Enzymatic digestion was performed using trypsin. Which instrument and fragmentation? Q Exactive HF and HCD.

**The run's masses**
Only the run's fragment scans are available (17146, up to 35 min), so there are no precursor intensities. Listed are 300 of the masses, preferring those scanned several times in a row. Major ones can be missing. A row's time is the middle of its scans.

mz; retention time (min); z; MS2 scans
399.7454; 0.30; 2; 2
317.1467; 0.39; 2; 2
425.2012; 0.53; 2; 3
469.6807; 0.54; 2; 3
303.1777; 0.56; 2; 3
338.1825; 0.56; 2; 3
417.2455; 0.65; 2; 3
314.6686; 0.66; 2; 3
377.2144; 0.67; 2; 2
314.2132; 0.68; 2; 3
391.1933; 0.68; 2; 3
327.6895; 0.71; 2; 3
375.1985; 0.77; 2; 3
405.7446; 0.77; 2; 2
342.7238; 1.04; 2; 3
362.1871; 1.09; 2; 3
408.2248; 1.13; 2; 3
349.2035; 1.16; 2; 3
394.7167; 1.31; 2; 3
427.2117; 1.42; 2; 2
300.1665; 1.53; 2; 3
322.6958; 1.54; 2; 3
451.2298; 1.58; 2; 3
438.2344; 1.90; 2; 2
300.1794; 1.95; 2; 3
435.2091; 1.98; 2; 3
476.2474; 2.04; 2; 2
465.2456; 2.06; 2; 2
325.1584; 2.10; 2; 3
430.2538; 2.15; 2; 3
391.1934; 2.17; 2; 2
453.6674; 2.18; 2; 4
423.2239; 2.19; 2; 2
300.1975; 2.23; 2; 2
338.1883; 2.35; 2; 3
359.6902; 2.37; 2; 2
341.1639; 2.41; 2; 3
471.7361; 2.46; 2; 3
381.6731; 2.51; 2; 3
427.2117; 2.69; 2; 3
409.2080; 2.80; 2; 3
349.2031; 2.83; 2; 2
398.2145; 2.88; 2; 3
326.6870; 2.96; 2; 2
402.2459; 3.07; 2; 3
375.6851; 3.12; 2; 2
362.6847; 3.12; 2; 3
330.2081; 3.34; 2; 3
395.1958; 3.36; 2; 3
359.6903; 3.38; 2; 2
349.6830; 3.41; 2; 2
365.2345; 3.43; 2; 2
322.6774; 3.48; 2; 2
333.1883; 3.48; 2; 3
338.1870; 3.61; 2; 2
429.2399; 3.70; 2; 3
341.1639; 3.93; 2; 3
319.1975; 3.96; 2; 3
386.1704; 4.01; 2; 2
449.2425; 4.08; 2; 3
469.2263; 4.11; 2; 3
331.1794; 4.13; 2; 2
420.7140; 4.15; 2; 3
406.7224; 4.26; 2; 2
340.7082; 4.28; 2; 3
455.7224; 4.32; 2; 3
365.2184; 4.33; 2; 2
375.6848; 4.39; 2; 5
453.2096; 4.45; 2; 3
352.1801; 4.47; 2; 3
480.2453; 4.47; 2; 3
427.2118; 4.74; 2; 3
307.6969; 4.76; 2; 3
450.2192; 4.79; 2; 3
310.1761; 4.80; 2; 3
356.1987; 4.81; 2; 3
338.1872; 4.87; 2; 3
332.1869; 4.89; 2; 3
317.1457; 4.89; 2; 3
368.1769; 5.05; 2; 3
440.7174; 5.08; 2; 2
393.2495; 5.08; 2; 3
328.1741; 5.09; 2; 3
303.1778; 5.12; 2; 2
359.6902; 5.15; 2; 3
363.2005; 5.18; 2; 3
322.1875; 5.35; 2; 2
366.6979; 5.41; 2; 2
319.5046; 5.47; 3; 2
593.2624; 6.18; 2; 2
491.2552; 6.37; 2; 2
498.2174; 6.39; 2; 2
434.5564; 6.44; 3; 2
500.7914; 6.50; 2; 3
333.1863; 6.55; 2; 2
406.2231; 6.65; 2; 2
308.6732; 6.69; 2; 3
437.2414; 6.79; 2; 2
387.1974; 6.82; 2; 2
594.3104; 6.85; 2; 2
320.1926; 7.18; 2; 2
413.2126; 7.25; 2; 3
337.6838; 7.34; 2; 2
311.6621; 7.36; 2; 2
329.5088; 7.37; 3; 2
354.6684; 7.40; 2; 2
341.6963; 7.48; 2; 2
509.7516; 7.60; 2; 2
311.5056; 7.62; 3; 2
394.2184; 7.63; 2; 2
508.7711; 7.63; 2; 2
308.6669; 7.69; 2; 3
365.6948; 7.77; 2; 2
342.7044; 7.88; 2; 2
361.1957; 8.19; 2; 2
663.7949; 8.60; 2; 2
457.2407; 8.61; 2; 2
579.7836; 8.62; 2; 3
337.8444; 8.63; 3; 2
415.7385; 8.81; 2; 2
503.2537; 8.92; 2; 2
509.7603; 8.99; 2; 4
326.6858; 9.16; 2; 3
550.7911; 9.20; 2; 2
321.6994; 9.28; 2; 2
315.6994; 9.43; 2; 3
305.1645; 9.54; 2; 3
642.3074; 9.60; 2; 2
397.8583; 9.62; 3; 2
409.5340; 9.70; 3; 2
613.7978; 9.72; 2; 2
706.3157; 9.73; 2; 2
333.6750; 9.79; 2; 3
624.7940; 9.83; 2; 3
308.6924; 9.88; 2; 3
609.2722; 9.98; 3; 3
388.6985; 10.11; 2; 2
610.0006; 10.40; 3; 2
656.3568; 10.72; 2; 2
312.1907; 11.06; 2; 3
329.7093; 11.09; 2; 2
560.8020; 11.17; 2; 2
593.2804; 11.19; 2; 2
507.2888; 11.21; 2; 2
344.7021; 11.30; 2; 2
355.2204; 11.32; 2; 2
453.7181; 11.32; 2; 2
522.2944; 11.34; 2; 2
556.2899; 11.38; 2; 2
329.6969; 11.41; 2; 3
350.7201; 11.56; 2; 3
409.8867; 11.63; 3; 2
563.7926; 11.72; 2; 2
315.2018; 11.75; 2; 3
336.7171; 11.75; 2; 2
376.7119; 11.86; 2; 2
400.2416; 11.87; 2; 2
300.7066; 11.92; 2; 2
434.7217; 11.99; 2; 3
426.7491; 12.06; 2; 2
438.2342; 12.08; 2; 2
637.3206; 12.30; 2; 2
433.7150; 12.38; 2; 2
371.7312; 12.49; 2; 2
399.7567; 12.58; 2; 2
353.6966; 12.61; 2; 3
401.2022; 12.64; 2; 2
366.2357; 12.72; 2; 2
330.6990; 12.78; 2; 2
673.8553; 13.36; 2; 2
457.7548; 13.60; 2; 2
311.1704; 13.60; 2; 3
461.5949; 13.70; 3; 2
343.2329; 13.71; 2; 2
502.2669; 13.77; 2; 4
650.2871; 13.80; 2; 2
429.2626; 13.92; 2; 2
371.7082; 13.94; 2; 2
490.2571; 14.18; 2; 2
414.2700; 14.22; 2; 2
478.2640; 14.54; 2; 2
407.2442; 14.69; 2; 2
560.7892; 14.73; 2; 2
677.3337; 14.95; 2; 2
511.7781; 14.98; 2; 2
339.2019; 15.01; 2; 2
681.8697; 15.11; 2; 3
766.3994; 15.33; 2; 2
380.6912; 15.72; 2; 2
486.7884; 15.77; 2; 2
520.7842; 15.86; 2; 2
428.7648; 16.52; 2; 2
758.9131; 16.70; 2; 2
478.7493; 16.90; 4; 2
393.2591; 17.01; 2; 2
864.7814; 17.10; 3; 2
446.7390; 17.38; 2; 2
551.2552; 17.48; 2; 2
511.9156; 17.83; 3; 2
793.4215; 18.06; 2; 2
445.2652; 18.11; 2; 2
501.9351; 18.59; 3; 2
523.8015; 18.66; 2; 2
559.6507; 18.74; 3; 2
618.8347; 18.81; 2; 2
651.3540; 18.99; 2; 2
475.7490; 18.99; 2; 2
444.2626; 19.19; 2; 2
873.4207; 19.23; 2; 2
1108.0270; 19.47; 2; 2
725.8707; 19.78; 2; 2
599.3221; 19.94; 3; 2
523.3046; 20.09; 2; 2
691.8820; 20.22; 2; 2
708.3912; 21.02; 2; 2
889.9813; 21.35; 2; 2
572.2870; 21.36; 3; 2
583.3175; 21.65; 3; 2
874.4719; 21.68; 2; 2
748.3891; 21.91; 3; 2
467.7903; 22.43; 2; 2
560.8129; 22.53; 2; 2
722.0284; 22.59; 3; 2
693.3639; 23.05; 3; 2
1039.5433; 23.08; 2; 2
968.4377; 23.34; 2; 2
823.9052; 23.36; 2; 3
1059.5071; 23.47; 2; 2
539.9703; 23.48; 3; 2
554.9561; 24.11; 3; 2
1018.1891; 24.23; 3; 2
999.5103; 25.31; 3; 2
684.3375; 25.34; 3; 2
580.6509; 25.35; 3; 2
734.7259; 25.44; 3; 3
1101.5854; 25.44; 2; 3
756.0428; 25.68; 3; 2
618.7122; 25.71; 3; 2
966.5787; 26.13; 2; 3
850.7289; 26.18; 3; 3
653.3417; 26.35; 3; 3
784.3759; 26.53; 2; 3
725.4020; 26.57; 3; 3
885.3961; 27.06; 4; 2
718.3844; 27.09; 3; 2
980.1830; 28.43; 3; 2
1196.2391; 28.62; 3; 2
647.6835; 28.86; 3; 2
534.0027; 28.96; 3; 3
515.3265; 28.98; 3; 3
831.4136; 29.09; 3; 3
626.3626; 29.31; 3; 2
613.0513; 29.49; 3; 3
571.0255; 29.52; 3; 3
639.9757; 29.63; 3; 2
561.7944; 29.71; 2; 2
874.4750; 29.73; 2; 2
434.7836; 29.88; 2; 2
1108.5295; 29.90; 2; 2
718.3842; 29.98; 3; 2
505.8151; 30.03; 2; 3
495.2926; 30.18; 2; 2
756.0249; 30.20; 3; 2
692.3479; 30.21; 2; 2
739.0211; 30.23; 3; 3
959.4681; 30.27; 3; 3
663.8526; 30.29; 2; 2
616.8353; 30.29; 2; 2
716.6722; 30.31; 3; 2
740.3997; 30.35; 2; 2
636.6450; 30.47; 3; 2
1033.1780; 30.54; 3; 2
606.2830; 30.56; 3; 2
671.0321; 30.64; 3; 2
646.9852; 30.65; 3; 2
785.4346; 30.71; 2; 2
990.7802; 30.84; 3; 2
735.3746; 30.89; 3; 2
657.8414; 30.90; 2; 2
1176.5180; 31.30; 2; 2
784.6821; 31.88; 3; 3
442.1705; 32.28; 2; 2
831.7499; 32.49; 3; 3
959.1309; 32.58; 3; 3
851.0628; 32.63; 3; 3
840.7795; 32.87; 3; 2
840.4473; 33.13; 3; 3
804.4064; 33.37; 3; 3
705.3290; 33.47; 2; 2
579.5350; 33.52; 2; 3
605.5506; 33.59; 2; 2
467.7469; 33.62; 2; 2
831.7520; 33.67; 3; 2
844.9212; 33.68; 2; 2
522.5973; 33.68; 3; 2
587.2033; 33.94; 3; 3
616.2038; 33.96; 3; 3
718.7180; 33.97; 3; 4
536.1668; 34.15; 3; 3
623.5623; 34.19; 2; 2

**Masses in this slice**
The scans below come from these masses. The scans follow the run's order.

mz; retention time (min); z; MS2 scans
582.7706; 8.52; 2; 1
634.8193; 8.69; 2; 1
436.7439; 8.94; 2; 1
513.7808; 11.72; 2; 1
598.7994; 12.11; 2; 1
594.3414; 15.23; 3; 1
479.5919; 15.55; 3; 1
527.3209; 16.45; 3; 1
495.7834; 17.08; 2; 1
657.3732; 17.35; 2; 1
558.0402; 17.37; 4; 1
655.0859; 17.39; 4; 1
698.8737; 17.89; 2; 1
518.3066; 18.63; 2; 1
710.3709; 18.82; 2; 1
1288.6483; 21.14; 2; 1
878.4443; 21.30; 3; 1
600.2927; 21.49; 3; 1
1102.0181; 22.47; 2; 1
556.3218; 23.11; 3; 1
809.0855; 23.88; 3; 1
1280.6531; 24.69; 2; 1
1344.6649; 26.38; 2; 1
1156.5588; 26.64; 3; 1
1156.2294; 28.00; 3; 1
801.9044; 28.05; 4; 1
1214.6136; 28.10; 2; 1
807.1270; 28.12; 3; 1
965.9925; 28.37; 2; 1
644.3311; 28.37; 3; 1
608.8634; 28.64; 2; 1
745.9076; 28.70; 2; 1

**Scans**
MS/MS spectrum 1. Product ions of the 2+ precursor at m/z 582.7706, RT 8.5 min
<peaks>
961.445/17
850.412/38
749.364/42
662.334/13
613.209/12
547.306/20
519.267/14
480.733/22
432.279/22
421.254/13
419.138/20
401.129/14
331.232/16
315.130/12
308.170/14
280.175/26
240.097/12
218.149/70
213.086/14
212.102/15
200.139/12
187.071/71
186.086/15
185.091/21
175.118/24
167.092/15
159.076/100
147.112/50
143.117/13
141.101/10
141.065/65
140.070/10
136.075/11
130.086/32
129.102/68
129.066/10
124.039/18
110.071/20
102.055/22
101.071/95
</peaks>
Call: GEQTSDDTIAK
P(correct): 0.99
Runners-up: none close
Fragment matches: imm Q at 101.071, imm E at 102.055, y1-H2O at 129.102, y1-NH3 at 130.086, y1 at 147.112, a2 at 159.076, b2 at 187.071, y2-H2O at 200.139, y2 at 218.149, b3 at 315.130, y3 at 331.232, internal TSDD at 419.138, y4 at 432.279, y9-H2O++ at 480.733, y5 at 547.306, y6 at 662.334, y7 at 749.364, y8 at 850.412, y9-NH3 at 961.445

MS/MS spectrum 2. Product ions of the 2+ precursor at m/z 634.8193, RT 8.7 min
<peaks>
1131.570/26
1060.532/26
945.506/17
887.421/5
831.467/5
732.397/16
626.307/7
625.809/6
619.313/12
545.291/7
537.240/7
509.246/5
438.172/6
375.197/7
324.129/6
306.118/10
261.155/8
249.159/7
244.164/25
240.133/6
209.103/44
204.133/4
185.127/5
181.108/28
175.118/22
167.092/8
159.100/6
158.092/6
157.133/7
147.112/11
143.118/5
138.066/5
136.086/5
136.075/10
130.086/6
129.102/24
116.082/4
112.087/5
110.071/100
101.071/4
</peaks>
Call: HADNVISQQTR
P(correct): 0.99
Runners-up: none close
Fragment matches: imm Q at 101.071, imm H at 110.071, imm R-NH3 at 112.087, y1-NH3 at 158.092, y1 at 175.118, a2 at 181.108, b2 at 209.103, b3-H2O at 306.118, b3 at 324.129, b4 at 438.172, a5 at 509.246, b5 at 537.240, y5 at 619.313, prec-H2O++ at 625.809, prec-NH3++ at 626.307, y6 at 732.397, y7 at 831.467, y8 at 945.506, y9 at 1060.532, y10 at 1131.570

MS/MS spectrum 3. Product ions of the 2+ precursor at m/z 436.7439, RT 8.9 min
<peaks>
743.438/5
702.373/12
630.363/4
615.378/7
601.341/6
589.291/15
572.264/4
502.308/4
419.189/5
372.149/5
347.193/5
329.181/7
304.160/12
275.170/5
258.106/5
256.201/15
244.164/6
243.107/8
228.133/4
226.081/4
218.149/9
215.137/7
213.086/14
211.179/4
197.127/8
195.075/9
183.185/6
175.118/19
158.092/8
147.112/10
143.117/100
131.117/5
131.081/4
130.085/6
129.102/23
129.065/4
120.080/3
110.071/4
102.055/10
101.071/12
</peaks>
Call: EQVALQGK
P(correct): 0.45
Runners-up: AGEVLVER - 0.15; something else - 0.40
Fragment matches, taking the likeliest candidate: imm Q at 101.071, a1 at 102.055, y1-H2O at 129.102, y1-NH3 at 130.085, y1 at 147.112, b2 at 258.106, a3 at 329.181, y6 at 615.378, y7 at 743.438

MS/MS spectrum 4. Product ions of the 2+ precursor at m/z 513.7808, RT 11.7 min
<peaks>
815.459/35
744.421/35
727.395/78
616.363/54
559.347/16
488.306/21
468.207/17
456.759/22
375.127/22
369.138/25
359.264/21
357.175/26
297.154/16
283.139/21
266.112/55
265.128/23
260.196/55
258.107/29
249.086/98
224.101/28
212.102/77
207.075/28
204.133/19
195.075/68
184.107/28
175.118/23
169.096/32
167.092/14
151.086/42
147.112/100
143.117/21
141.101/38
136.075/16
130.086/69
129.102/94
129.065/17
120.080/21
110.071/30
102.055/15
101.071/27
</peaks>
Call: NPAQGAEVLK
P(correct): 0.99
Runners-up: none close
Fragment matches: imm Q at 101.071, imm E at 102.055, internal GA at 129.065, y1-H2O at 129.102, y1-NH3 at 130.086, internal PA-CO at 141.101, y1 at 147.112, internal PA at 169.096, a2 at 184.107, b2-NH3 at 195.075, b2 at 212.102, internal GAE at 258.107, y2 at 260.196, b3-H2O at 265.128, b3-NH3 at 266.112, b3 at 283.139, internal PAQ at 297.154, internal GAEV at 357.175, y3 at 359.264, y9++ at 456.759, y4 at 488.306, y5 at 559.347, y6 at 616.363, y7-NH3 at 727.395, y7 at 744.421, y8 at 815.459

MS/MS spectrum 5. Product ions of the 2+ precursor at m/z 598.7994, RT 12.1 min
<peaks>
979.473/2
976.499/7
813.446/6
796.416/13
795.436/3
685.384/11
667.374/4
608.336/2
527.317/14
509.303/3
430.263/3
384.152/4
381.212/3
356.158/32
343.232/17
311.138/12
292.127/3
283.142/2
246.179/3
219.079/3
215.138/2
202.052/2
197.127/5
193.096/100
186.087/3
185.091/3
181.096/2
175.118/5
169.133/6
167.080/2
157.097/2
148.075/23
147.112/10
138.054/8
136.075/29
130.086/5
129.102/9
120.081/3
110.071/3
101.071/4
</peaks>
Call: [Carbamidomethyl]-YYQGTPSPVK
P(correct): 0.85
Runners-up: something else - 0.15
Fragment matches: imm Q at 101.071, y1-H2O at 129.102, y1-NH3 at 130.086, imm Y at 136.075, y1 at 147.112, internal PS-CO at 157.097, internal PS-H2O at 167.080, internal PV-CO at 169.133, internal PS at 185.091, internal QG at 186.087, a1 at 193.096, internal PV at 197.127, y2 at 246.179, internal YQ at 292.127, y3 at 343.232, a2 at 356.158, internal PSPV at 381.212, b2 at 384.152, y4 at 430.263, y5-H2O at 509.303, y5 at 527.317, y7-H2O at 667.374, y7 at 685.384, y8-H2O at 795.436, y8-NH3 at 796.416, y8 at 813.446, y9 at 976.499

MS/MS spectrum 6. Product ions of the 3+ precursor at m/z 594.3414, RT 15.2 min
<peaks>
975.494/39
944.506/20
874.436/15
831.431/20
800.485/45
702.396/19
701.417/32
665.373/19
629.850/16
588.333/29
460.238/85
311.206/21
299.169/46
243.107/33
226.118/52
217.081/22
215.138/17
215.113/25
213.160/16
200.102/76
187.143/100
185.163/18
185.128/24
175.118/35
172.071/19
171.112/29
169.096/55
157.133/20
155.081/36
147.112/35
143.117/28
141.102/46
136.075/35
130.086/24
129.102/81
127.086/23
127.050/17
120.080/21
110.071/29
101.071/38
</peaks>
Call: LGPALATGNSVVLKPSEK
P(correct): 0.90
Runners-up: none close
Fragment matches: y1-H2O at 129.102, y1-NH3 at 130.086, a2 at 143.117, y1 at 147.112, b2 at 171.112, internal GPA at 226.118, y4 at 460.238, y5 at 588.333, y12++ at 629.850, y13++ at 665.373, y6 at 701.417, y7 at 800.485

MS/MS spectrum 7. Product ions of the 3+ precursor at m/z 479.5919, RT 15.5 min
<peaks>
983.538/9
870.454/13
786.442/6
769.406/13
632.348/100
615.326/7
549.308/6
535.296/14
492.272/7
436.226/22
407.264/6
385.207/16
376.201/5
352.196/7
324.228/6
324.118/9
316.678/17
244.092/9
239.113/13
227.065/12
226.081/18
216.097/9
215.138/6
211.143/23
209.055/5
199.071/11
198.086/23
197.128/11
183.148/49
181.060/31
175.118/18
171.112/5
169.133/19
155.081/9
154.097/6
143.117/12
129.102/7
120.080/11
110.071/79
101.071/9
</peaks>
Call: QDPILTHPVFNR
P(correct): 0.99
Runners-up: none close
Fragment matches: a1 at 101.071, imm H at 110.071, imm F at 120.080, internal PV-CO at 169.133, y1 at 175.118, internal PI-CO at 183.148, internal PV at 197.128, internal PI at 211.143, internal LT at 215.138, a2 at 216.097, b2-H2O at 226.081, b2-NH3 at 227.065, internal TH at 239.113, b2 at 244.092, y5++ at 316.678, b3-NH3 at 324.118, internal PIL at 324.228, internal LTH at 352.196, y6++ at 385.207, y3 at 436.226, y8++ at 492.272, y4 at 535.296, y5-NH3 at 615.326, y5 at 632.348, y6 at 769.406, y7 at 870.454, y8 at 983.538

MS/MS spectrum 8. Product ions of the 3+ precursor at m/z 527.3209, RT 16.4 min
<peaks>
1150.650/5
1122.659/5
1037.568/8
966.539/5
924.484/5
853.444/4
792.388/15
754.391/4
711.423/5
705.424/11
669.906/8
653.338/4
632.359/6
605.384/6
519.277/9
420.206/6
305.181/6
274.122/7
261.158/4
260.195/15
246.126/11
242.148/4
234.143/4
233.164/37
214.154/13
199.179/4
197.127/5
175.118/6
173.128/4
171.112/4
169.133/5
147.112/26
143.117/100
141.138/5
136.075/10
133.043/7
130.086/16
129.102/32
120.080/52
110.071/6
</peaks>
Call: [Carbamidomethyl]-IAEVRPQVSGIILK
P(correct): 0.40
Runners-up: something else - 0.60
Fragment matches: y1-H2O at 129.102, y1-NH3 at 130.086, a1 at 143.117, y1 at 147.112, b1 at 171.112, a2 at 214.154, b2 at 242.148, y2 at 260.195, y11++ at 605.384, y12++ at 669.906, y13++ at 705.424, b9 at 1037.568

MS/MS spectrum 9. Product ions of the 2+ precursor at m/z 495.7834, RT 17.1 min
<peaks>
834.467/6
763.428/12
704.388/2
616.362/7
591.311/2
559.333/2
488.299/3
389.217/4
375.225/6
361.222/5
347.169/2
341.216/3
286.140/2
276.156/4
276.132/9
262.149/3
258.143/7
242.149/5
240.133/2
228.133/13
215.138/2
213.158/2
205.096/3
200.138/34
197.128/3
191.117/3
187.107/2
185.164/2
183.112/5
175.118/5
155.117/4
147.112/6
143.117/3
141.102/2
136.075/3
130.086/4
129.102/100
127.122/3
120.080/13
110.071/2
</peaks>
Call: [Carbamidomethyl]-VAFGALVEK
P(correct): 0.85
Runners-up: something else - 0.15
Fragment matches: imm F at 120.080, a1 at 129.102, y1-NH3 at 130.086, y1 at 147.112, internal LV-CO at 185.164, a2 at 200.138, internal FG at 205.096, internal LV at 213.158, b2 at 228.133, internal GAL at 242.149, y2-H2O at 258.143, internal AFG at 276.132, y2 at 276.156, internal GALV at 341.216, internal AFGA at 347.169, y3 at 375.225, internal FGAL at 389.217, y4 at 488.299, y5 at 559.333, y6 at 616.362, y7 at 763.428, y8 at 834.467

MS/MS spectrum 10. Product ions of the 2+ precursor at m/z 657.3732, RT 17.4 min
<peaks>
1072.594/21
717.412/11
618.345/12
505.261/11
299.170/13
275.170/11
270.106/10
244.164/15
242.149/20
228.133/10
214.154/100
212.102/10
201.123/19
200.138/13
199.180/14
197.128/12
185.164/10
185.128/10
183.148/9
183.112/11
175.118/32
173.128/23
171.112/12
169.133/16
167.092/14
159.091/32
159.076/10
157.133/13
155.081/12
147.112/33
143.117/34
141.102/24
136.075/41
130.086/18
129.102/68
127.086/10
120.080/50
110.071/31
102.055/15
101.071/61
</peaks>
Call: [Carbamidomethyl]-ALGANLVLTEGAK
P(correct): 0.70
Runners-up: something else - 0.30
Fragment matches: a1 at 101.071, imm E at 102.055, y1-H2O at 129.102, y1-NH3 at 130.086, y1 at 147.112, y2-H2O at 200.138, y2-NH3 at 201.123, a2 at 214.154, b2 at 242.149, y3 at 275.170, b3 at 299.170, y5 at 505.261, y6 at 618.345, y7 at 717.412, y11 at 1072.594

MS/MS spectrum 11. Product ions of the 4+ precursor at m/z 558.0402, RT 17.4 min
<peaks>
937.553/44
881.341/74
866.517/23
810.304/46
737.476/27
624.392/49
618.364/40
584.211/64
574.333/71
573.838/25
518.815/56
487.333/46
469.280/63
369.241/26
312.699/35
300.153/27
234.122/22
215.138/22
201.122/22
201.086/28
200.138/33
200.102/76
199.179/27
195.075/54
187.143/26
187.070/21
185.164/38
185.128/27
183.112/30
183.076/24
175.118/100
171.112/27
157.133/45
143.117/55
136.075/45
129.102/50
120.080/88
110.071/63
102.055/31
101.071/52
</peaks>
Call: QMSNTPEALAQVAELHALKR and a sodium ion in place of a proton (+21.982 Da), position not fixed by the fragments
P(correct): 0.90
Runners-up: none close
Fragment matches: a1 at 101.071, imm E at 102.055, imm H at 110.071, internal VA-CO at 143.117, internal AL-CO at 157.133, internal VA at 171.112, y1 at 175.118, internal AE-H2O at 183.076, internal AL at 185.128, internal AQ at 200.102, y3-NH3++ at 200.138, internal AE at 201.086, internal VAE at 300.153, y5++ at 312.699, y6++ at 369.241, y8++ at 469.280, y4 at 487.333, y9++ at 518.815, y10-H2O++ at 573.838, y10-NH3++ at 574.333, y11++ at 618.364, y5 at 624.392, y6 at 737.476, b7 at 810.304, y7 at 866.517, b8 at 881.341, y8 at 937.553

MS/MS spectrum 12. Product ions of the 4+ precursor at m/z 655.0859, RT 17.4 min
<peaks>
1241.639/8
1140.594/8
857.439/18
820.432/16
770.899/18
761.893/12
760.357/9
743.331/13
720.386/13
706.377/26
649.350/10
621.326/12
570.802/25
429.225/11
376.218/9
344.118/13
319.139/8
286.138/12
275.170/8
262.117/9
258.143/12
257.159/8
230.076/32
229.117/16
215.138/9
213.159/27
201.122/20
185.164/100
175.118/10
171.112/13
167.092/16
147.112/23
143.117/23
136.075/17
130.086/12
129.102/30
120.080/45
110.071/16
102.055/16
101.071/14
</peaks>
Call: unidentified

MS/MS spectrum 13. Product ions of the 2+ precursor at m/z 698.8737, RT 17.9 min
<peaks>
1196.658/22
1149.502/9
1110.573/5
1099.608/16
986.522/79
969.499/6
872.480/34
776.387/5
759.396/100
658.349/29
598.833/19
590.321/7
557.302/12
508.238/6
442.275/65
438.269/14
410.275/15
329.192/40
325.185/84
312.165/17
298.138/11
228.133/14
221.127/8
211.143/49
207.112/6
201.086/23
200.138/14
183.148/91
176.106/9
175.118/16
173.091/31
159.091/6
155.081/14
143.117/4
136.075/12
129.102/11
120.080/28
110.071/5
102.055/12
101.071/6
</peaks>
Call: AEPLNITTDLPGR
P(correct): 0.99
Runners-up: none close
Fragment matches: imm E at 102.055, internal PG at 155.081, a2 at 173.091, y1 at 175.118, internal PL-CO at 183.148, internal LN-CO at 200.138, b2 at 201.086, internal PL at 211.143, internal LN at 228.133, b3 at 298.138, y3-NH3 at 312.165, internal PLN at 325.185, y3 at 329.192, internal PLNI at 438.269, y4 at 442.275, b5-NH3 at 508.238, y5 at 557.302, y11-NH3++ at 590.321, y11++ at 598.833, y6 at 658.349, y7 at 759.396, y8 at 872.480, y9-NH3 at 969.499, y9 at 986.522, y10 at 1099.608, y11 at 1196.658

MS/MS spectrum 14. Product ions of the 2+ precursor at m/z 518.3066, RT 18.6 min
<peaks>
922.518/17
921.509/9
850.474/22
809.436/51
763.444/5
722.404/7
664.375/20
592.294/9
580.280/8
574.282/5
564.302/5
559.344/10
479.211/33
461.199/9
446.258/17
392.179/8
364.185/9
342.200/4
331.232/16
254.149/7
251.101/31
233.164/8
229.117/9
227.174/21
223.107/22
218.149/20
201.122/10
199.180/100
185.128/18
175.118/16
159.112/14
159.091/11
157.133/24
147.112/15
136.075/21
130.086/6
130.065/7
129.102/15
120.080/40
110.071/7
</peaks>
Call: ILSYIDIAK
P(correct): 0.99
Runners-up: none close
Fragment matches: y1-H2O at 129.102, y1-NH3 at 130.086, imm Y at 136.075, y1 at 147.112, internal IA-CO at 157.133, internal IA at 185.128, a2 at 199.180, y2-NH3 at 201.122, y2 at 218.149, internal SY-CO at 223.107, b2 at 227.174, internal ID at 229.117, internal SY at 251.101, y3 at 331.232, internal IDI at 342.200, internal LSY at 364.185, internal YID at 392.179, y4 at 446.258, internal SYID at 479.211, y5 at 559.344, y6 at 722.404, y7 at 809.436, y8 at 922.518

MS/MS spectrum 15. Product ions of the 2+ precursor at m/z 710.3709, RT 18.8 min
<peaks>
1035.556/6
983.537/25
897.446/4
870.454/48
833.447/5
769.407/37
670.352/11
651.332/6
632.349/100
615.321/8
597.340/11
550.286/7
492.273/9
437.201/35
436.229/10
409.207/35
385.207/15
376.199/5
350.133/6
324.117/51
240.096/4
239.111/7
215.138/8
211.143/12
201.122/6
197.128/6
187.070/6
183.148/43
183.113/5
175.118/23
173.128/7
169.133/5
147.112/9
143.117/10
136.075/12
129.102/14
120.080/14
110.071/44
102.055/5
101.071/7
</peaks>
Relative to scan 7, this peptide measures about 17.03 Da lighter. Shared peaks include that scan's y1, y3, y5, y6, y6++, y7, y8 and y8++.
Call: [Gln->pyro-Glu]-QDPILTHPVFNR
P(correct): 0.99
Runners-up: none close
Fragment matches: imm Q at 101.071, imm H at 110.071, imm F at 120.080, internal PV-CO at 169.133, y1 at 175.118, internal PI-CO at 183.148, internal PV at 197.128, internal PI at 211.143, internal LT at 215.138, internal TH at 239.111, b3 at 324.117, y6++ at 385.207, a4 at 409.207, y3 at 436.229, b4 at 437.201, y8++ at 492.273, b5 at 550.286, y10++ at 597.340, y5-NH3 at 615.321, y5 at 632.349, b6 at 651.332, y6 at 769.407, y7 at 870.454, y8 at 983.537

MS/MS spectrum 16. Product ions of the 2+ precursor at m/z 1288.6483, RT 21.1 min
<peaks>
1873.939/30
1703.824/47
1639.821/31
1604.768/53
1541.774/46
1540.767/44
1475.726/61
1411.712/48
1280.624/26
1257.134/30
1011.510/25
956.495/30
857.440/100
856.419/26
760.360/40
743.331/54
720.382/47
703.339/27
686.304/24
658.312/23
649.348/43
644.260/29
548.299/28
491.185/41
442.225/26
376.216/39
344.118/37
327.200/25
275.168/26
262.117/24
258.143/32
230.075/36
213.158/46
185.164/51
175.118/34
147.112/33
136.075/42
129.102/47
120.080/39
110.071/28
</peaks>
Call: VINDNFGIVEGLM[Oxidation]TTVHATTATQK
P(correct): 0.99
Runners-up: none close
Fragment matches: imm H at 110.071, imm F at 120.080, y1-H2O at 129.102, y1 at 147.112, a2 at 185.164, b2 at 213.158, internal ND at 230.075, y2-NH3 at 258.143, internal NF at 262.117, y2 at 275.168, b3 at 327.200, internal NDN at 344.118, y3 at 376.216, b4 at 442.225, internal NDNF at 491.185, y5 at 548.299, y6 at 649.348, b6-NH3 at 686.304, b6 at 703.339, y7 at 720.382, b7-NH3 at 743.331, b7 at 760.360, b8-NH3 at 856.419, y8 at 857.440, y9 at 956.495, y14 at 1475.726, y15 at 1604.768, y16 at 1703.824, y18 at 1873.939

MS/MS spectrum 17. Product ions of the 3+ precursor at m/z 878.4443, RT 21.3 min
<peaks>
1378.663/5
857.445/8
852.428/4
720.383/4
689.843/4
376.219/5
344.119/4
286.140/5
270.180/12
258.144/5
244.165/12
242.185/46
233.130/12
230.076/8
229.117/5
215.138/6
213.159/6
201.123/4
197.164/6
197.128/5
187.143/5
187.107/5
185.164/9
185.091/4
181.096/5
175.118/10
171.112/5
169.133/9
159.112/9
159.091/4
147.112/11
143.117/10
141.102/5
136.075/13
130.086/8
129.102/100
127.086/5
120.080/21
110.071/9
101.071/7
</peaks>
Call: [Carbamidomethyl]-VINDNFGIVEGLM[Oxidation]TTVHATTATQK
P(correct): 0.35
Runners-up: something else - 0.65
Fragment matches: imm Q at 101.071, imm H at 110.071, imm F at 120.080, a1 at 129.102, y1-NH3 at 130.086, internal GI-CO at 143.117, y1 at 147.112, internal GI at 171.112, internal IV-CO at 185.164, internal TV at 201.123, internal IV at 213.159, internal VE at 229.117, internal ND at 230.076, a2 at 242.185, y2-NH3 at 258.144, b2 at 270.180, internal VEG at 286.140, internal NDN at 344.119, y3 at 376.219, y7 at 720.383, y16++ at 852.428, y8 at 857.445

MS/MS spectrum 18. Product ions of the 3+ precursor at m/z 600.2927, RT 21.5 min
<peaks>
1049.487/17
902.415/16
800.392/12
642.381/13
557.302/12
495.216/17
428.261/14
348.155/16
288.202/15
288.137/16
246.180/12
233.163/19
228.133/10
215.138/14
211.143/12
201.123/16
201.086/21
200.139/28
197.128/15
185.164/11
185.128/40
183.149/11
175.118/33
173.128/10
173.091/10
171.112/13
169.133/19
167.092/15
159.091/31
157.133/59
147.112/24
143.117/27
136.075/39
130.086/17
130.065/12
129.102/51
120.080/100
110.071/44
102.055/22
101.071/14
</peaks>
Call: no peptide assigned

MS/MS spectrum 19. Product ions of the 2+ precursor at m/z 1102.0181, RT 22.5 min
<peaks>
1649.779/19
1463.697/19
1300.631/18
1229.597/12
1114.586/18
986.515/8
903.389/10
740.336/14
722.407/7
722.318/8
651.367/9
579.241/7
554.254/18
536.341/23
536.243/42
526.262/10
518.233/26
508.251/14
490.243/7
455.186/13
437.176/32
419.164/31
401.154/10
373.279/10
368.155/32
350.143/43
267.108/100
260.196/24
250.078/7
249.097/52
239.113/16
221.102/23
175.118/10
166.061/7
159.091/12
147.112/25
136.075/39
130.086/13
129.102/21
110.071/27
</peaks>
Call: EHTSVWYADGATYADYLLK
P(correct): 0.99
Runners-up: none close
Fragment matches: imm H at 110.071, y1-H2O at 129.102, y1-NH3 at 130.086, imm Y at 136.075, y1 at 147.112, imm W at 159.091, a2 at 239.113, b2-H2O at 249.097, y2 at 260.196, b2 at 267.108, b3-H2O at 350.143, b3 at 368.155, y3 at 373.279, b4-H2O at 437.176, b4 at 455.186, a5 at 526.262, b5-H2O at 536.243, y4 at 536.341, b5 at 554.254, y5 at 651.367, b6-H2O at 722.318, y6 at 722.407, b6 at 740.336, b7 at 903.389, y8 at 986.515, y11 at 1229.597, y12 at 1300.631, y13 at 1463.697, y14 at 1649.779

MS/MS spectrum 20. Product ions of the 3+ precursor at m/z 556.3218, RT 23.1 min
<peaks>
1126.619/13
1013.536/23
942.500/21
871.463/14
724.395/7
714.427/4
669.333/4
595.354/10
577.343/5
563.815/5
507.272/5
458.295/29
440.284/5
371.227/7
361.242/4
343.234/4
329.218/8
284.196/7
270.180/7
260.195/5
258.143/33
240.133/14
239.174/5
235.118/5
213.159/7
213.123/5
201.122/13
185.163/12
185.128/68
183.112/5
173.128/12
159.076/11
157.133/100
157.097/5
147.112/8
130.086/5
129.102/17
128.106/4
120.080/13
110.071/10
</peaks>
Call: ALVTGVLAAFEHPTLK
P(correct): 0.99
Runners-up: none close
Fragment matches: imm H at 110.071, imm F at 120.080, y1-H2O at 129.102, y1-NH3 at 130.086, y1 at 147.112, internal GV at 157.097, a2 at 157.133, internal TG at 159.076, internal VT-CO at 173.128, internal VT-H2O at 183.112, b2 at 185.128, internal LV-CO at 185.163, internal VT at 201.122, internal LV at 213.159, internal HP at 235.118, internal VTG-H2O at 240.133, internal VTG at 258.143, y2 at 260.195, internal GVL at 270.180, b3 at 284.196, y3-H2O at 343.234, y3 at 361.242, internal LVTG at 371.227, y4-H2O at 440.284, y4 at 458.295, y9++ at 507.272, y10++ at 563.815, y5-H2O at 577.343, y5 at 595.354, y6 at 724.395, y7 at 871.463, y8 at 942.500, y9 at 1013.536, y10 at 1126.619

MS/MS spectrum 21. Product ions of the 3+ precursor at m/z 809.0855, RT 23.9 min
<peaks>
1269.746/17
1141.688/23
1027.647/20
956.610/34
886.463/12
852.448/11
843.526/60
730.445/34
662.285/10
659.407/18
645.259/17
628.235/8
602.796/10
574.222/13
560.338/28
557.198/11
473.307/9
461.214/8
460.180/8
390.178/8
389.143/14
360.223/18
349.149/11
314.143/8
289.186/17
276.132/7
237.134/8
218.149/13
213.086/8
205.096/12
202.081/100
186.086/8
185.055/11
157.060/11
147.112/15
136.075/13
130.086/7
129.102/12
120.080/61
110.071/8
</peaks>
Call: VHFFHALPDASAFVTAYSFGLK
P(correct): 0.40
Runners-up: VHFFHALPDASAFVTAYSFGIK - 0.20; something else - 0.40
Fragment matches, taking the likeliest candidate: imm H at 110.071, imm F at 120.080, y1-H2O at 129.102, y1-NH3 at 130.086, imm Y at 136.075, y1 at 147.112, b2 at 237.134, b11-H2O++ at 602.796, b7 at 852.448, y8 at 886.463

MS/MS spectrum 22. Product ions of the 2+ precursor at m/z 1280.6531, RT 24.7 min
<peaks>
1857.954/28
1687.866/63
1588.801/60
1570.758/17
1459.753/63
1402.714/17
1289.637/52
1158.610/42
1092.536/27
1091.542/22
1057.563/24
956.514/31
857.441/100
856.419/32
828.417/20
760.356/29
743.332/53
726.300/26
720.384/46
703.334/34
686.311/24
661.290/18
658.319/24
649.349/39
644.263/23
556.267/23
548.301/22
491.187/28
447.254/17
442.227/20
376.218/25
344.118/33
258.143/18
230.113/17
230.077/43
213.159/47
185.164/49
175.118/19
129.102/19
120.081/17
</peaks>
Against scan 16, the neutral mass is about 15.99 Da lighter. Shared peaks include scan 16's b6, b7, y3, y5, y6, y7, y8 and y9. Moved by the same mass: scan 16's y14 to 1459.753, y15 to 1588.801, y16 to 1687.866, y18 to 1857.954.
Call: VINDNFGIVEGLMTTVHATTATQK
P(correct): 0.99
Runners-up: none close
Fragment matches: imm F at 120.081, y1-H2O at 129.102, a2 at 185.164, b2 at 213.159, internal ND at 230.077, internal TQ at 230.113, y2-NH3 at 258.143, internal NDN at 344.118, y3 at 376.218, b4 at 442.227, y4 at 447.254, internal NDNF at 491.187, y5 at 548.301, b5 at 556.267, y6 at 649.349, b6-NH3 at 686.311, b6 at 703.334, y7 at 720.384, b7-NH3 at 743.332, b7 at 760.356, b8-NH3 at 856.419, y8 at 857.441, y9 at 956.514, y10 at 1057.563, y11 at 1158.610, y12 at 1289.637, b13 at 1402.714, y14 at 1459.753, y15-H2O at 1570.758, y15 at 1588.801, y16 at 1687.866, y18 at 1857.954

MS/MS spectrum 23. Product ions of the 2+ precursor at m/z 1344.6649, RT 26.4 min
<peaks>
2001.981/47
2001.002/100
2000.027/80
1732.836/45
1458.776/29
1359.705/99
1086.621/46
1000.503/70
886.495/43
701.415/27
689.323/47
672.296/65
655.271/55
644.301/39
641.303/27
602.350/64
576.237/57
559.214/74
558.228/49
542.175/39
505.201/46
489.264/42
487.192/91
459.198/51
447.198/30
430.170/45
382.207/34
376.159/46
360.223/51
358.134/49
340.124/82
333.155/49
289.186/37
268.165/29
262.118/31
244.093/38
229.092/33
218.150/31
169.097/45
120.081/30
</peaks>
Call: ENNFALPAVNC[Carbamidomethyl]VGTDSINAVLEAAAK
P(correct): 0.99
Runners-up: none close
Fragment matches: imm F at 120.081, internal PA at 169.097, y2 at 218.150, internal NN at 229.092, b2 at 244.093, internal NF at 262.118, internal PAV at 268.165, y3 at 289.186, internal NFA at 333.155, b3-H2O at 340.124, b3 at 358.134, y4 at 360.223, internal NNF at 376.159, internal PAVN at 382.207, internal NNFA at 447.198, b4-H2O at 487.192, y5 at 489.264, b4 at 505.201, b5-H2O at 558.228, b5-NH3 at 559.214, b5 at 576.237, y6 at 602.350, internal PAVNC[Carbamidomethyl]V at 641.303, b6-NH3 at 672.296, b6 at 689.323, y7 at 701.415, y9 at 886.495, y20++ at 1000.503, y11 at 1086.621, y14 at 1359.705, y15 at 1458.776, y17 at 1732.836, y20 at 2000.027

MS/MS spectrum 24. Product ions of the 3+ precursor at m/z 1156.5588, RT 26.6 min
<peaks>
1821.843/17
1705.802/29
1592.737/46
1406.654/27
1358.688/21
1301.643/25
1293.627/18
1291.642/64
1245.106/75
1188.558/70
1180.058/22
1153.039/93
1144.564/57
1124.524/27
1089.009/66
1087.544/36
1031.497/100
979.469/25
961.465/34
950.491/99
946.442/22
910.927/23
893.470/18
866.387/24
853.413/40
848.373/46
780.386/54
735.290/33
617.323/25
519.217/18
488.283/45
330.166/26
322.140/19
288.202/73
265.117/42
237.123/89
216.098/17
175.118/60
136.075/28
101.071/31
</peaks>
Call: TYGSQSELILAGAN[Deamidated]GLADLGEDFGHGLYEAELR
P(correct): 0.99
Runners-up: none close
Fragment matches: imm Q at 101.071, imm Y at 136.075, y1 at 175.118, internal SQ at 216.098, a2 at 237.123, b2 at 265.117, y2 at 288.202, b3 at 322.140, internal SEL at 330.166, y4 at 488.283, b5-H2O at 519.217, y5 at 617.323, b7-H2O at 735.290, y6 at 780.386, b8-H2O at 848.373, y15++ at 853.413, b8 at 866.387, y7 at 893.470, y16++ at 910.927, y17++ at 946.442, y8 at 950.491, b9-H2O at 961.465, b9 at 979.469, y19++ at 1031.497, y9 at 1087.544, y20++ at 1089.009, y21++ at 1124.524, y10 at 1144.564, y22++ at 1153.039, y23-NH3++ at 1180.058, y23++ at 1188.558, y24++ at 1245.106, b13 at 1291.642, y25++ at 1301.643, b14 at 1406.654, y14 at 1592.737, y15 at 1705.802

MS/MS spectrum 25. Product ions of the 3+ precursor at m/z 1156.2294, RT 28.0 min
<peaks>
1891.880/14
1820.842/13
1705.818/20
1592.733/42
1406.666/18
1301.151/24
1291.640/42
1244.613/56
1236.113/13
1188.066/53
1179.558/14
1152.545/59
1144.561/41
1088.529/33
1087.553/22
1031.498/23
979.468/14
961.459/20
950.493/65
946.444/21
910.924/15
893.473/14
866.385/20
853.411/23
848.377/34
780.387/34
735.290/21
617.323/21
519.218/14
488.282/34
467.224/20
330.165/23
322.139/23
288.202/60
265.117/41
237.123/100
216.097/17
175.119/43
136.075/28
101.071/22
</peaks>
Compared with scan 24, the neutral mass is about 0.99 Da lighter. The peaks in common include that scan's y8, y9, y14, y15, y15++, y16++, y17++ and y19++. Moved by the same mass, divided by the ion's charge: scan 24's y22++ to 1152.545, y23++ to 1188.066, y24++ to 1244.613, y25++ to 1301.151.
Call: TYGSQSELILAGANGLADLGEDFGHGLYEAELR
P(correct): 0.99
Runners-up: none close
Fragment matches: imm Q at 101.071, imm Y at 136.075, y1 at 175.119, internal SQ at 216.097, a2 at 237.123, b2 at 265.117, y2 at 288.202, b3 at 322.139, internal SEL at 330.165, y4 at 488.282, b5-H2O at 519.218, y5 at 617.323, b7-H2O at 735.290, y6 at 780.387, b8-H2O at 848.377, y15++ at 853.411, b8 at 866.385, y7 at 893.473, y16++ at 910.924, y17++ at 946.444, y8 at 950.493, b9-H2O at 961.459, b9 at 979.468, y19++ at 1031.498, y9 at 1087.553, y22++ at 1152.545, y23-NH3++ at 1179.558, y23++ at 1188.066, y24++ at 1244.613, b13 at 1291.640, y25++ at 1301.151, y12 at 1406.666, y14 at 1592.733, y15 at 1705.818, y16 at 1820.842, y17 at 1891.880

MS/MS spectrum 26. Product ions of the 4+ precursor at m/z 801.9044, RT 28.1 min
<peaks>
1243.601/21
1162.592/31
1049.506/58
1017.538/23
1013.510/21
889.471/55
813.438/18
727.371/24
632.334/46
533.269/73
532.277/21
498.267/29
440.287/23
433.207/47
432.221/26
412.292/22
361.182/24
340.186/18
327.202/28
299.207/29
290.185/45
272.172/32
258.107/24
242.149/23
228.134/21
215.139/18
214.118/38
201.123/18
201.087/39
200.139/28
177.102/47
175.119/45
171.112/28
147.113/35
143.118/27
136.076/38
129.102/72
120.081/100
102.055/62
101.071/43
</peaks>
Call: KAEIIEEAETEVAEIQEQFQSGLVTAGER
P(correct): 0.90
Runners-up: none close
Fragment matches: imm Q at 101.071, imm E at 102.055, imm F at 120.081, y1 at 175.119, b2 at 200.139, internal AGE at 258.107, y3 at 361.182, y4 at 432.221, y5 at 533.269, y6 at 632.334, b7 at 813.438, y9 at 889.471, b9 at 1013.510, y10 at 1017.538, b11 at 1243.601

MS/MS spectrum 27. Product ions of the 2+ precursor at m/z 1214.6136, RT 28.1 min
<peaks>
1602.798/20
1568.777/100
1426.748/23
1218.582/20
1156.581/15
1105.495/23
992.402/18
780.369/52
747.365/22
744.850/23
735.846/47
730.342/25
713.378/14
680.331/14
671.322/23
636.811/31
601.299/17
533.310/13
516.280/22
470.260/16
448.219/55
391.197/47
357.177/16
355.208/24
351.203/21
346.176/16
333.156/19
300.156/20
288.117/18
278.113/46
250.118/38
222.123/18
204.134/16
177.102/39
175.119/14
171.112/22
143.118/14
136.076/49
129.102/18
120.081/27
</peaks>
Call: NYLGIEGIPAFASC[Carbamidomethyl]TQELLFGK
P(correct): 0.90
Runners-up: none close
Fragment matches: imm F at 120.081, y1-H2O at 129.102, imm Y at 136.076, internal LG-CO at 143.118, internal LG at 171.112, y2 at 204.134, a2 at 250.118, b2 at 278.113, internal GIE at 300.156, y3 at 351.203, internal GIEG at 357.177, b3 at 391.197, b4 at 448.219, b7-NH3 at 730.342, b7 at 747.365, y14 at 1568.777

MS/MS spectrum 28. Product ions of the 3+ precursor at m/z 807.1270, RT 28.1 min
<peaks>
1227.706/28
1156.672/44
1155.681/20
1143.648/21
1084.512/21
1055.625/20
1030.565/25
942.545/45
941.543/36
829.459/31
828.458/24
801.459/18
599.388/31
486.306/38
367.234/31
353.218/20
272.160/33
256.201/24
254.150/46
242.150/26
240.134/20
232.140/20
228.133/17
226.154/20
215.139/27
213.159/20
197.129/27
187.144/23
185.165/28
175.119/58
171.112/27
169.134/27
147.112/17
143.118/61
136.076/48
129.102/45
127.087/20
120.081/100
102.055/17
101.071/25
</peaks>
Call: QIGVPGLVDANIVLTQLQSQIGR
P(correct): 0.90
Runners-up: none close
Fragment matches: a1 at 101.071, y1 at 175.119, y2 at 232.140, b2 at 242.150, y7 at 801.459, y15++ at 828.458, y9 at 1030.565, y10 at 1143.648

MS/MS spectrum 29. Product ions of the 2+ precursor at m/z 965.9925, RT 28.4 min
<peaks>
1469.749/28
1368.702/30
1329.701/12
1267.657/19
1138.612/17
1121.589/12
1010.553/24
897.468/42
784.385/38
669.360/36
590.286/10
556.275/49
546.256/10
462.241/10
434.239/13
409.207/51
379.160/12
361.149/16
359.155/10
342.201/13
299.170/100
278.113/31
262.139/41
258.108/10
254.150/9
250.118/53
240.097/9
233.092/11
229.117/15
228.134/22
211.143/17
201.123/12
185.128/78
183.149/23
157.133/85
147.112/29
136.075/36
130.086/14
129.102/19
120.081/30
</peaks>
Call: ALNYTTEQILDLFFDK
P(correct): 0.99
Runners-up: none close
Fragment matches: imm F at 120.081, y1-H2O at 129.102, y1-NH3 at 130.086, imm Y at 136.075, y1 at 147.112, a2 at 157.133, b2 at 185.128, internal LD-CO at 201.123, internal LN at 228.134, internal LD at 229.117, internal EQ-H2O at 240.097, internal NY-CO at 250.118, internal EQ at 258.108, y2 at 262.139, internal NY at 278.113, b3 at 299.170, internal ILD at 342.201, internal TEQ at 359.155, internal NYT-H2O at 361.149, internal NYT at 379.160, y3 at 409.207, b5-NH3 at 546.256, y4 at 556.275, y5 at 669.360, y6 at 784.385, y7 at 897.468, y8 at 1010.553, y9-NH3 at 1121.589, y9 at 1138.612, y10 at 1267.657, y11 at 1368.702, y12 at 1469.749

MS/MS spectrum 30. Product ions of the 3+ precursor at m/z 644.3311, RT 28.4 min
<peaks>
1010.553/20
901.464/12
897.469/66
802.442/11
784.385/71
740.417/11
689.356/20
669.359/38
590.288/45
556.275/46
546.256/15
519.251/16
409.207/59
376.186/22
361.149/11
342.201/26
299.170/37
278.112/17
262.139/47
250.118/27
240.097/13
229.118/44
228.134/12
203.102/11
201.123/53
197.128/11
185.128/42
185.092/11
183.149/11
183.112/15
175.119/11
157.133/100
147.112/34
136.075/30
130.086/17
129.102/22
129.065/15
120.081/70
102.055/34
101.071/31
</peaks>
The same neutral mass as scan 29, at another charge and at about the same time. Shared peaks include scan 29's y1, y2, y3, y4, y5, y6, y7 and y8.
Call: ALNYTTEQILDLFFDK
P(correct): 0.99
Runners-up: none close
Fragment matches: imm Q at 101.071, imm E at 102.055, imm F at 120.081, y1-H2O at 129.102, y1-NH3 at 130.086, imm Y at 136.075, y1 at 147.112, a2 at 157.133, internal TT-H2O at 185.092, b2 at 185.128, internal LD-CO at 201.123, internal TT at 203.102, internal LN at 228.134, internal LD at 229.118, internal NY-CO at 250.118, y2 at 262.139, internal NY at 278.112, b3 at 299.170, internal ILD at 342.201, internal DLF at 376.186, y3 at 409.207, b5-NH3 at 546.256, y4 at 556.275, y5 at 669.359, y6 at 784.385, y7 at 897.469, y8 at 1010.553

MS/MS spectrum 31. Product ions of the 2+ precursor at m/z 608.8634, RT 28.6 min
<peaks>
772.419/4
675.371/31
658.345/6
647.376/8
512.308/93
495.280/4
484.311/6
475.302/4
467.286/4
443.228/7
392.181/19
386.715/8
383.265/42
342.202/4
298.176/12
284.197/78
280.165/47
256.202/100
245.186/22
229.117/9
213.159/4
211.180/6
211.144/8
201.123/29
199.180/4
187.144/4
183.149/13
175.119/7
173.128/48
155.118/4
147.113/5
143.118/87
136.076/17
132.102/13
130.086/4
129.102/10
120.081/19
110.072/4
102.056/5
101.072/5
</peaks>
Call: [Carbamidomethyl]-LIVEYPLSIL
P(correct): 0.70
Runners-up: something else - 0.30
Fragment matches: imm E at 102.056, y1 at 132.102, imm Y at 136.076, a1 at 143.118, internal LS-CO at 173.128, internal PL-CO at 183.149, internal LS at 201.123, internal PL at 211.144, internal IV at 213.159, internal VE at 229.117, y2 at 245.186, a2 at 256.202, internal PLS-H2O at 280.165, b2 at 284.197, internal PLS at 298.176, internal IVE at 342.202, b3 at 383.265, internal VEY at 392.181, a4 at 484.311, b4 at 512.308, a5 at 647.376, b5 at 675.371, b6 at 772.419

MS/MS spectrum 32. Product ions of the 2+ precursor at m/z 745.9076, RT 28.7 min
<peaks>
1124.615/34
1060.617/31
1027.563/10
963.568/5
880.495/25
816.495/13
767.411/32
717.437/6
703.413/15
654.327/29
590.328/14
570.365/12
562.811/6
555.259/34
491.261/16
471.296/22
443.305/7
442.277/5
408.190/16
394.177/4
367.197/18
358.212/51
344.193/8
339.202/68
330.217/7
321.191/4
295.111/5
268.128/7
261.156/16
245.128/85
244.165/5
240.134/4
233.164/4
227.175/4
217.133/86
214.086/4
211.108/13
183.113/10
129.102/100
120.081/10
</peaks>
Call: [Gln->pyro-Glu]-QVGVPFIIVFM[Oxidation]NK
P(correct): 0.99
Runners-up: none close
Fragment matches: imm F at 120.081, y1-H2O at 129.102, a2 at 183.113, b2 at 211.108, a3 at 240.134, y2 at 261.156, b3 at 268.128, a4 at 339.202, y3-CH4SO at 344.193, internal PFI at 358.212, b4 at 367.197, internal VFM[Oxidation] at 394.177, y3 at 408.190, internal PFII at 471.296, y4-CH4SO at 491.261, y4 at 555.259, y9++ at 562.811, internal PFIIV at 570.365, y5-CH4SO at 590.328, y5 at 654.327, y6-CH4SO at 703.413, internal PFIIVF at 717.437, y6 at 767.411, y7-CH4SO at 816.495, y7 at 880.495, y8-CH4SO at 963.568, y8 at 1027.563, y9-CH4SO at 1060.617, y9 at 1124.615

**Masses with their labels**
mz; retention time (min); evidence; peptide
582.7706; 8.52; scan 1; GEQTSDDTIAK
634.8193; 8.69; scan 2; HADNVISQQTR
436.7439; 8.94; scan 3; EQVALQGK (only a guess)
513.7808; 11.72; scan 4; NPAQGAEVLK
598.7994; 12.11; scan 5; [Carbamidomethyl]-YYQGTPSPVK
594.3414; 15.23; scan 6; LGPALATGNSVVLKPSEK
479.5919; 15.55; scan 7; QDPILTHPVFNR
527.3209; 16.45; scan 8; [Carbamidomethyl]-IAEVRPQVSGIILK (only a guess)
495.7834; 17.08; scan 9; [Carbamidomethyl]-VAFGALVEK
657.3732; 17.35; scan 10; [Carbamidomethyl]-ALGANLVLTEGAK (uncertain)
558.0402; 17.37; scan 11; QMSNTPEALAQVAELHALKR with a sodium ion in place of a proton (+21.982 Da) (unlocalised)
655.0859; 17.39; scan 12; unknown
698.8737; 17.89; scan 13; AEPLNITTDLPGR
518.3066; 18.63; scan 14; ILSYIDIAK
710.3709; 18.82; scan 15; [Gln->pyro-Glu]-QDPILTHPVFNR
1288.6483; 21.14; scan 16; VINDNFGIVEGLM[Oxidation]TTVHATTATQK
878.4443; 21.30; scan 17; [Carbamidomethyl]-VINDNFGIVEGLM[Oxidation]TTVHATTATQK (only a guess)
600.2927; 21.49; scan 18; unknown
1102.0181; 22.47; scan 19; EHTSVWYADGATYADYLLK
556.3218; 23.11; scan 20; ALVTGVLAAFEHPTLK
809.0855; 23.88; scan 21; VHFFHALPDASAFVTAYSFGLK (only a guess)
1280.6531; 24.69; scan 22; VINDNFGIVEGLMTTVHATTATQK
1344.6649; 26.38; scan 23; ENNFALPAVNC[Carbamidomethyl]VGTDSINAVLEAAAK
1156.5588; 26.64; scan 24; TYGSQSELILAGAN[Deamidated]GLADLGEDFGHGLYEAELR
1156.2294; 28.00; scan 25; TYGSQSELILAGANGLADLGEDFGHGLYEAELR
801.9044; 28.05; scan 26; KAEIIEEAETEVAEIQEQFQSGLVTAGER
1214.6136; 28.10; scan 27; NYLGIEGIPAFASC[Carbamidomethyl]TQELLFGK
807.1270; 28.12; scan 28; QIGVPGLVDANIVLTQLQSQIGR
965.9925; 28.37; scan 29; ALNYTTEQILDLFFDK
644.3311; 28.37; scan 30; ALNYTTEQILDLFFDK
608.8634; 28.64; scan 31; [Carbamidomethyl]-LIVEYPLSIL (uncertain)
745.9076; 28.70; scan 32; [Gln->pyro-Glu]-QVGVPFIIVFM[Oxidation]NK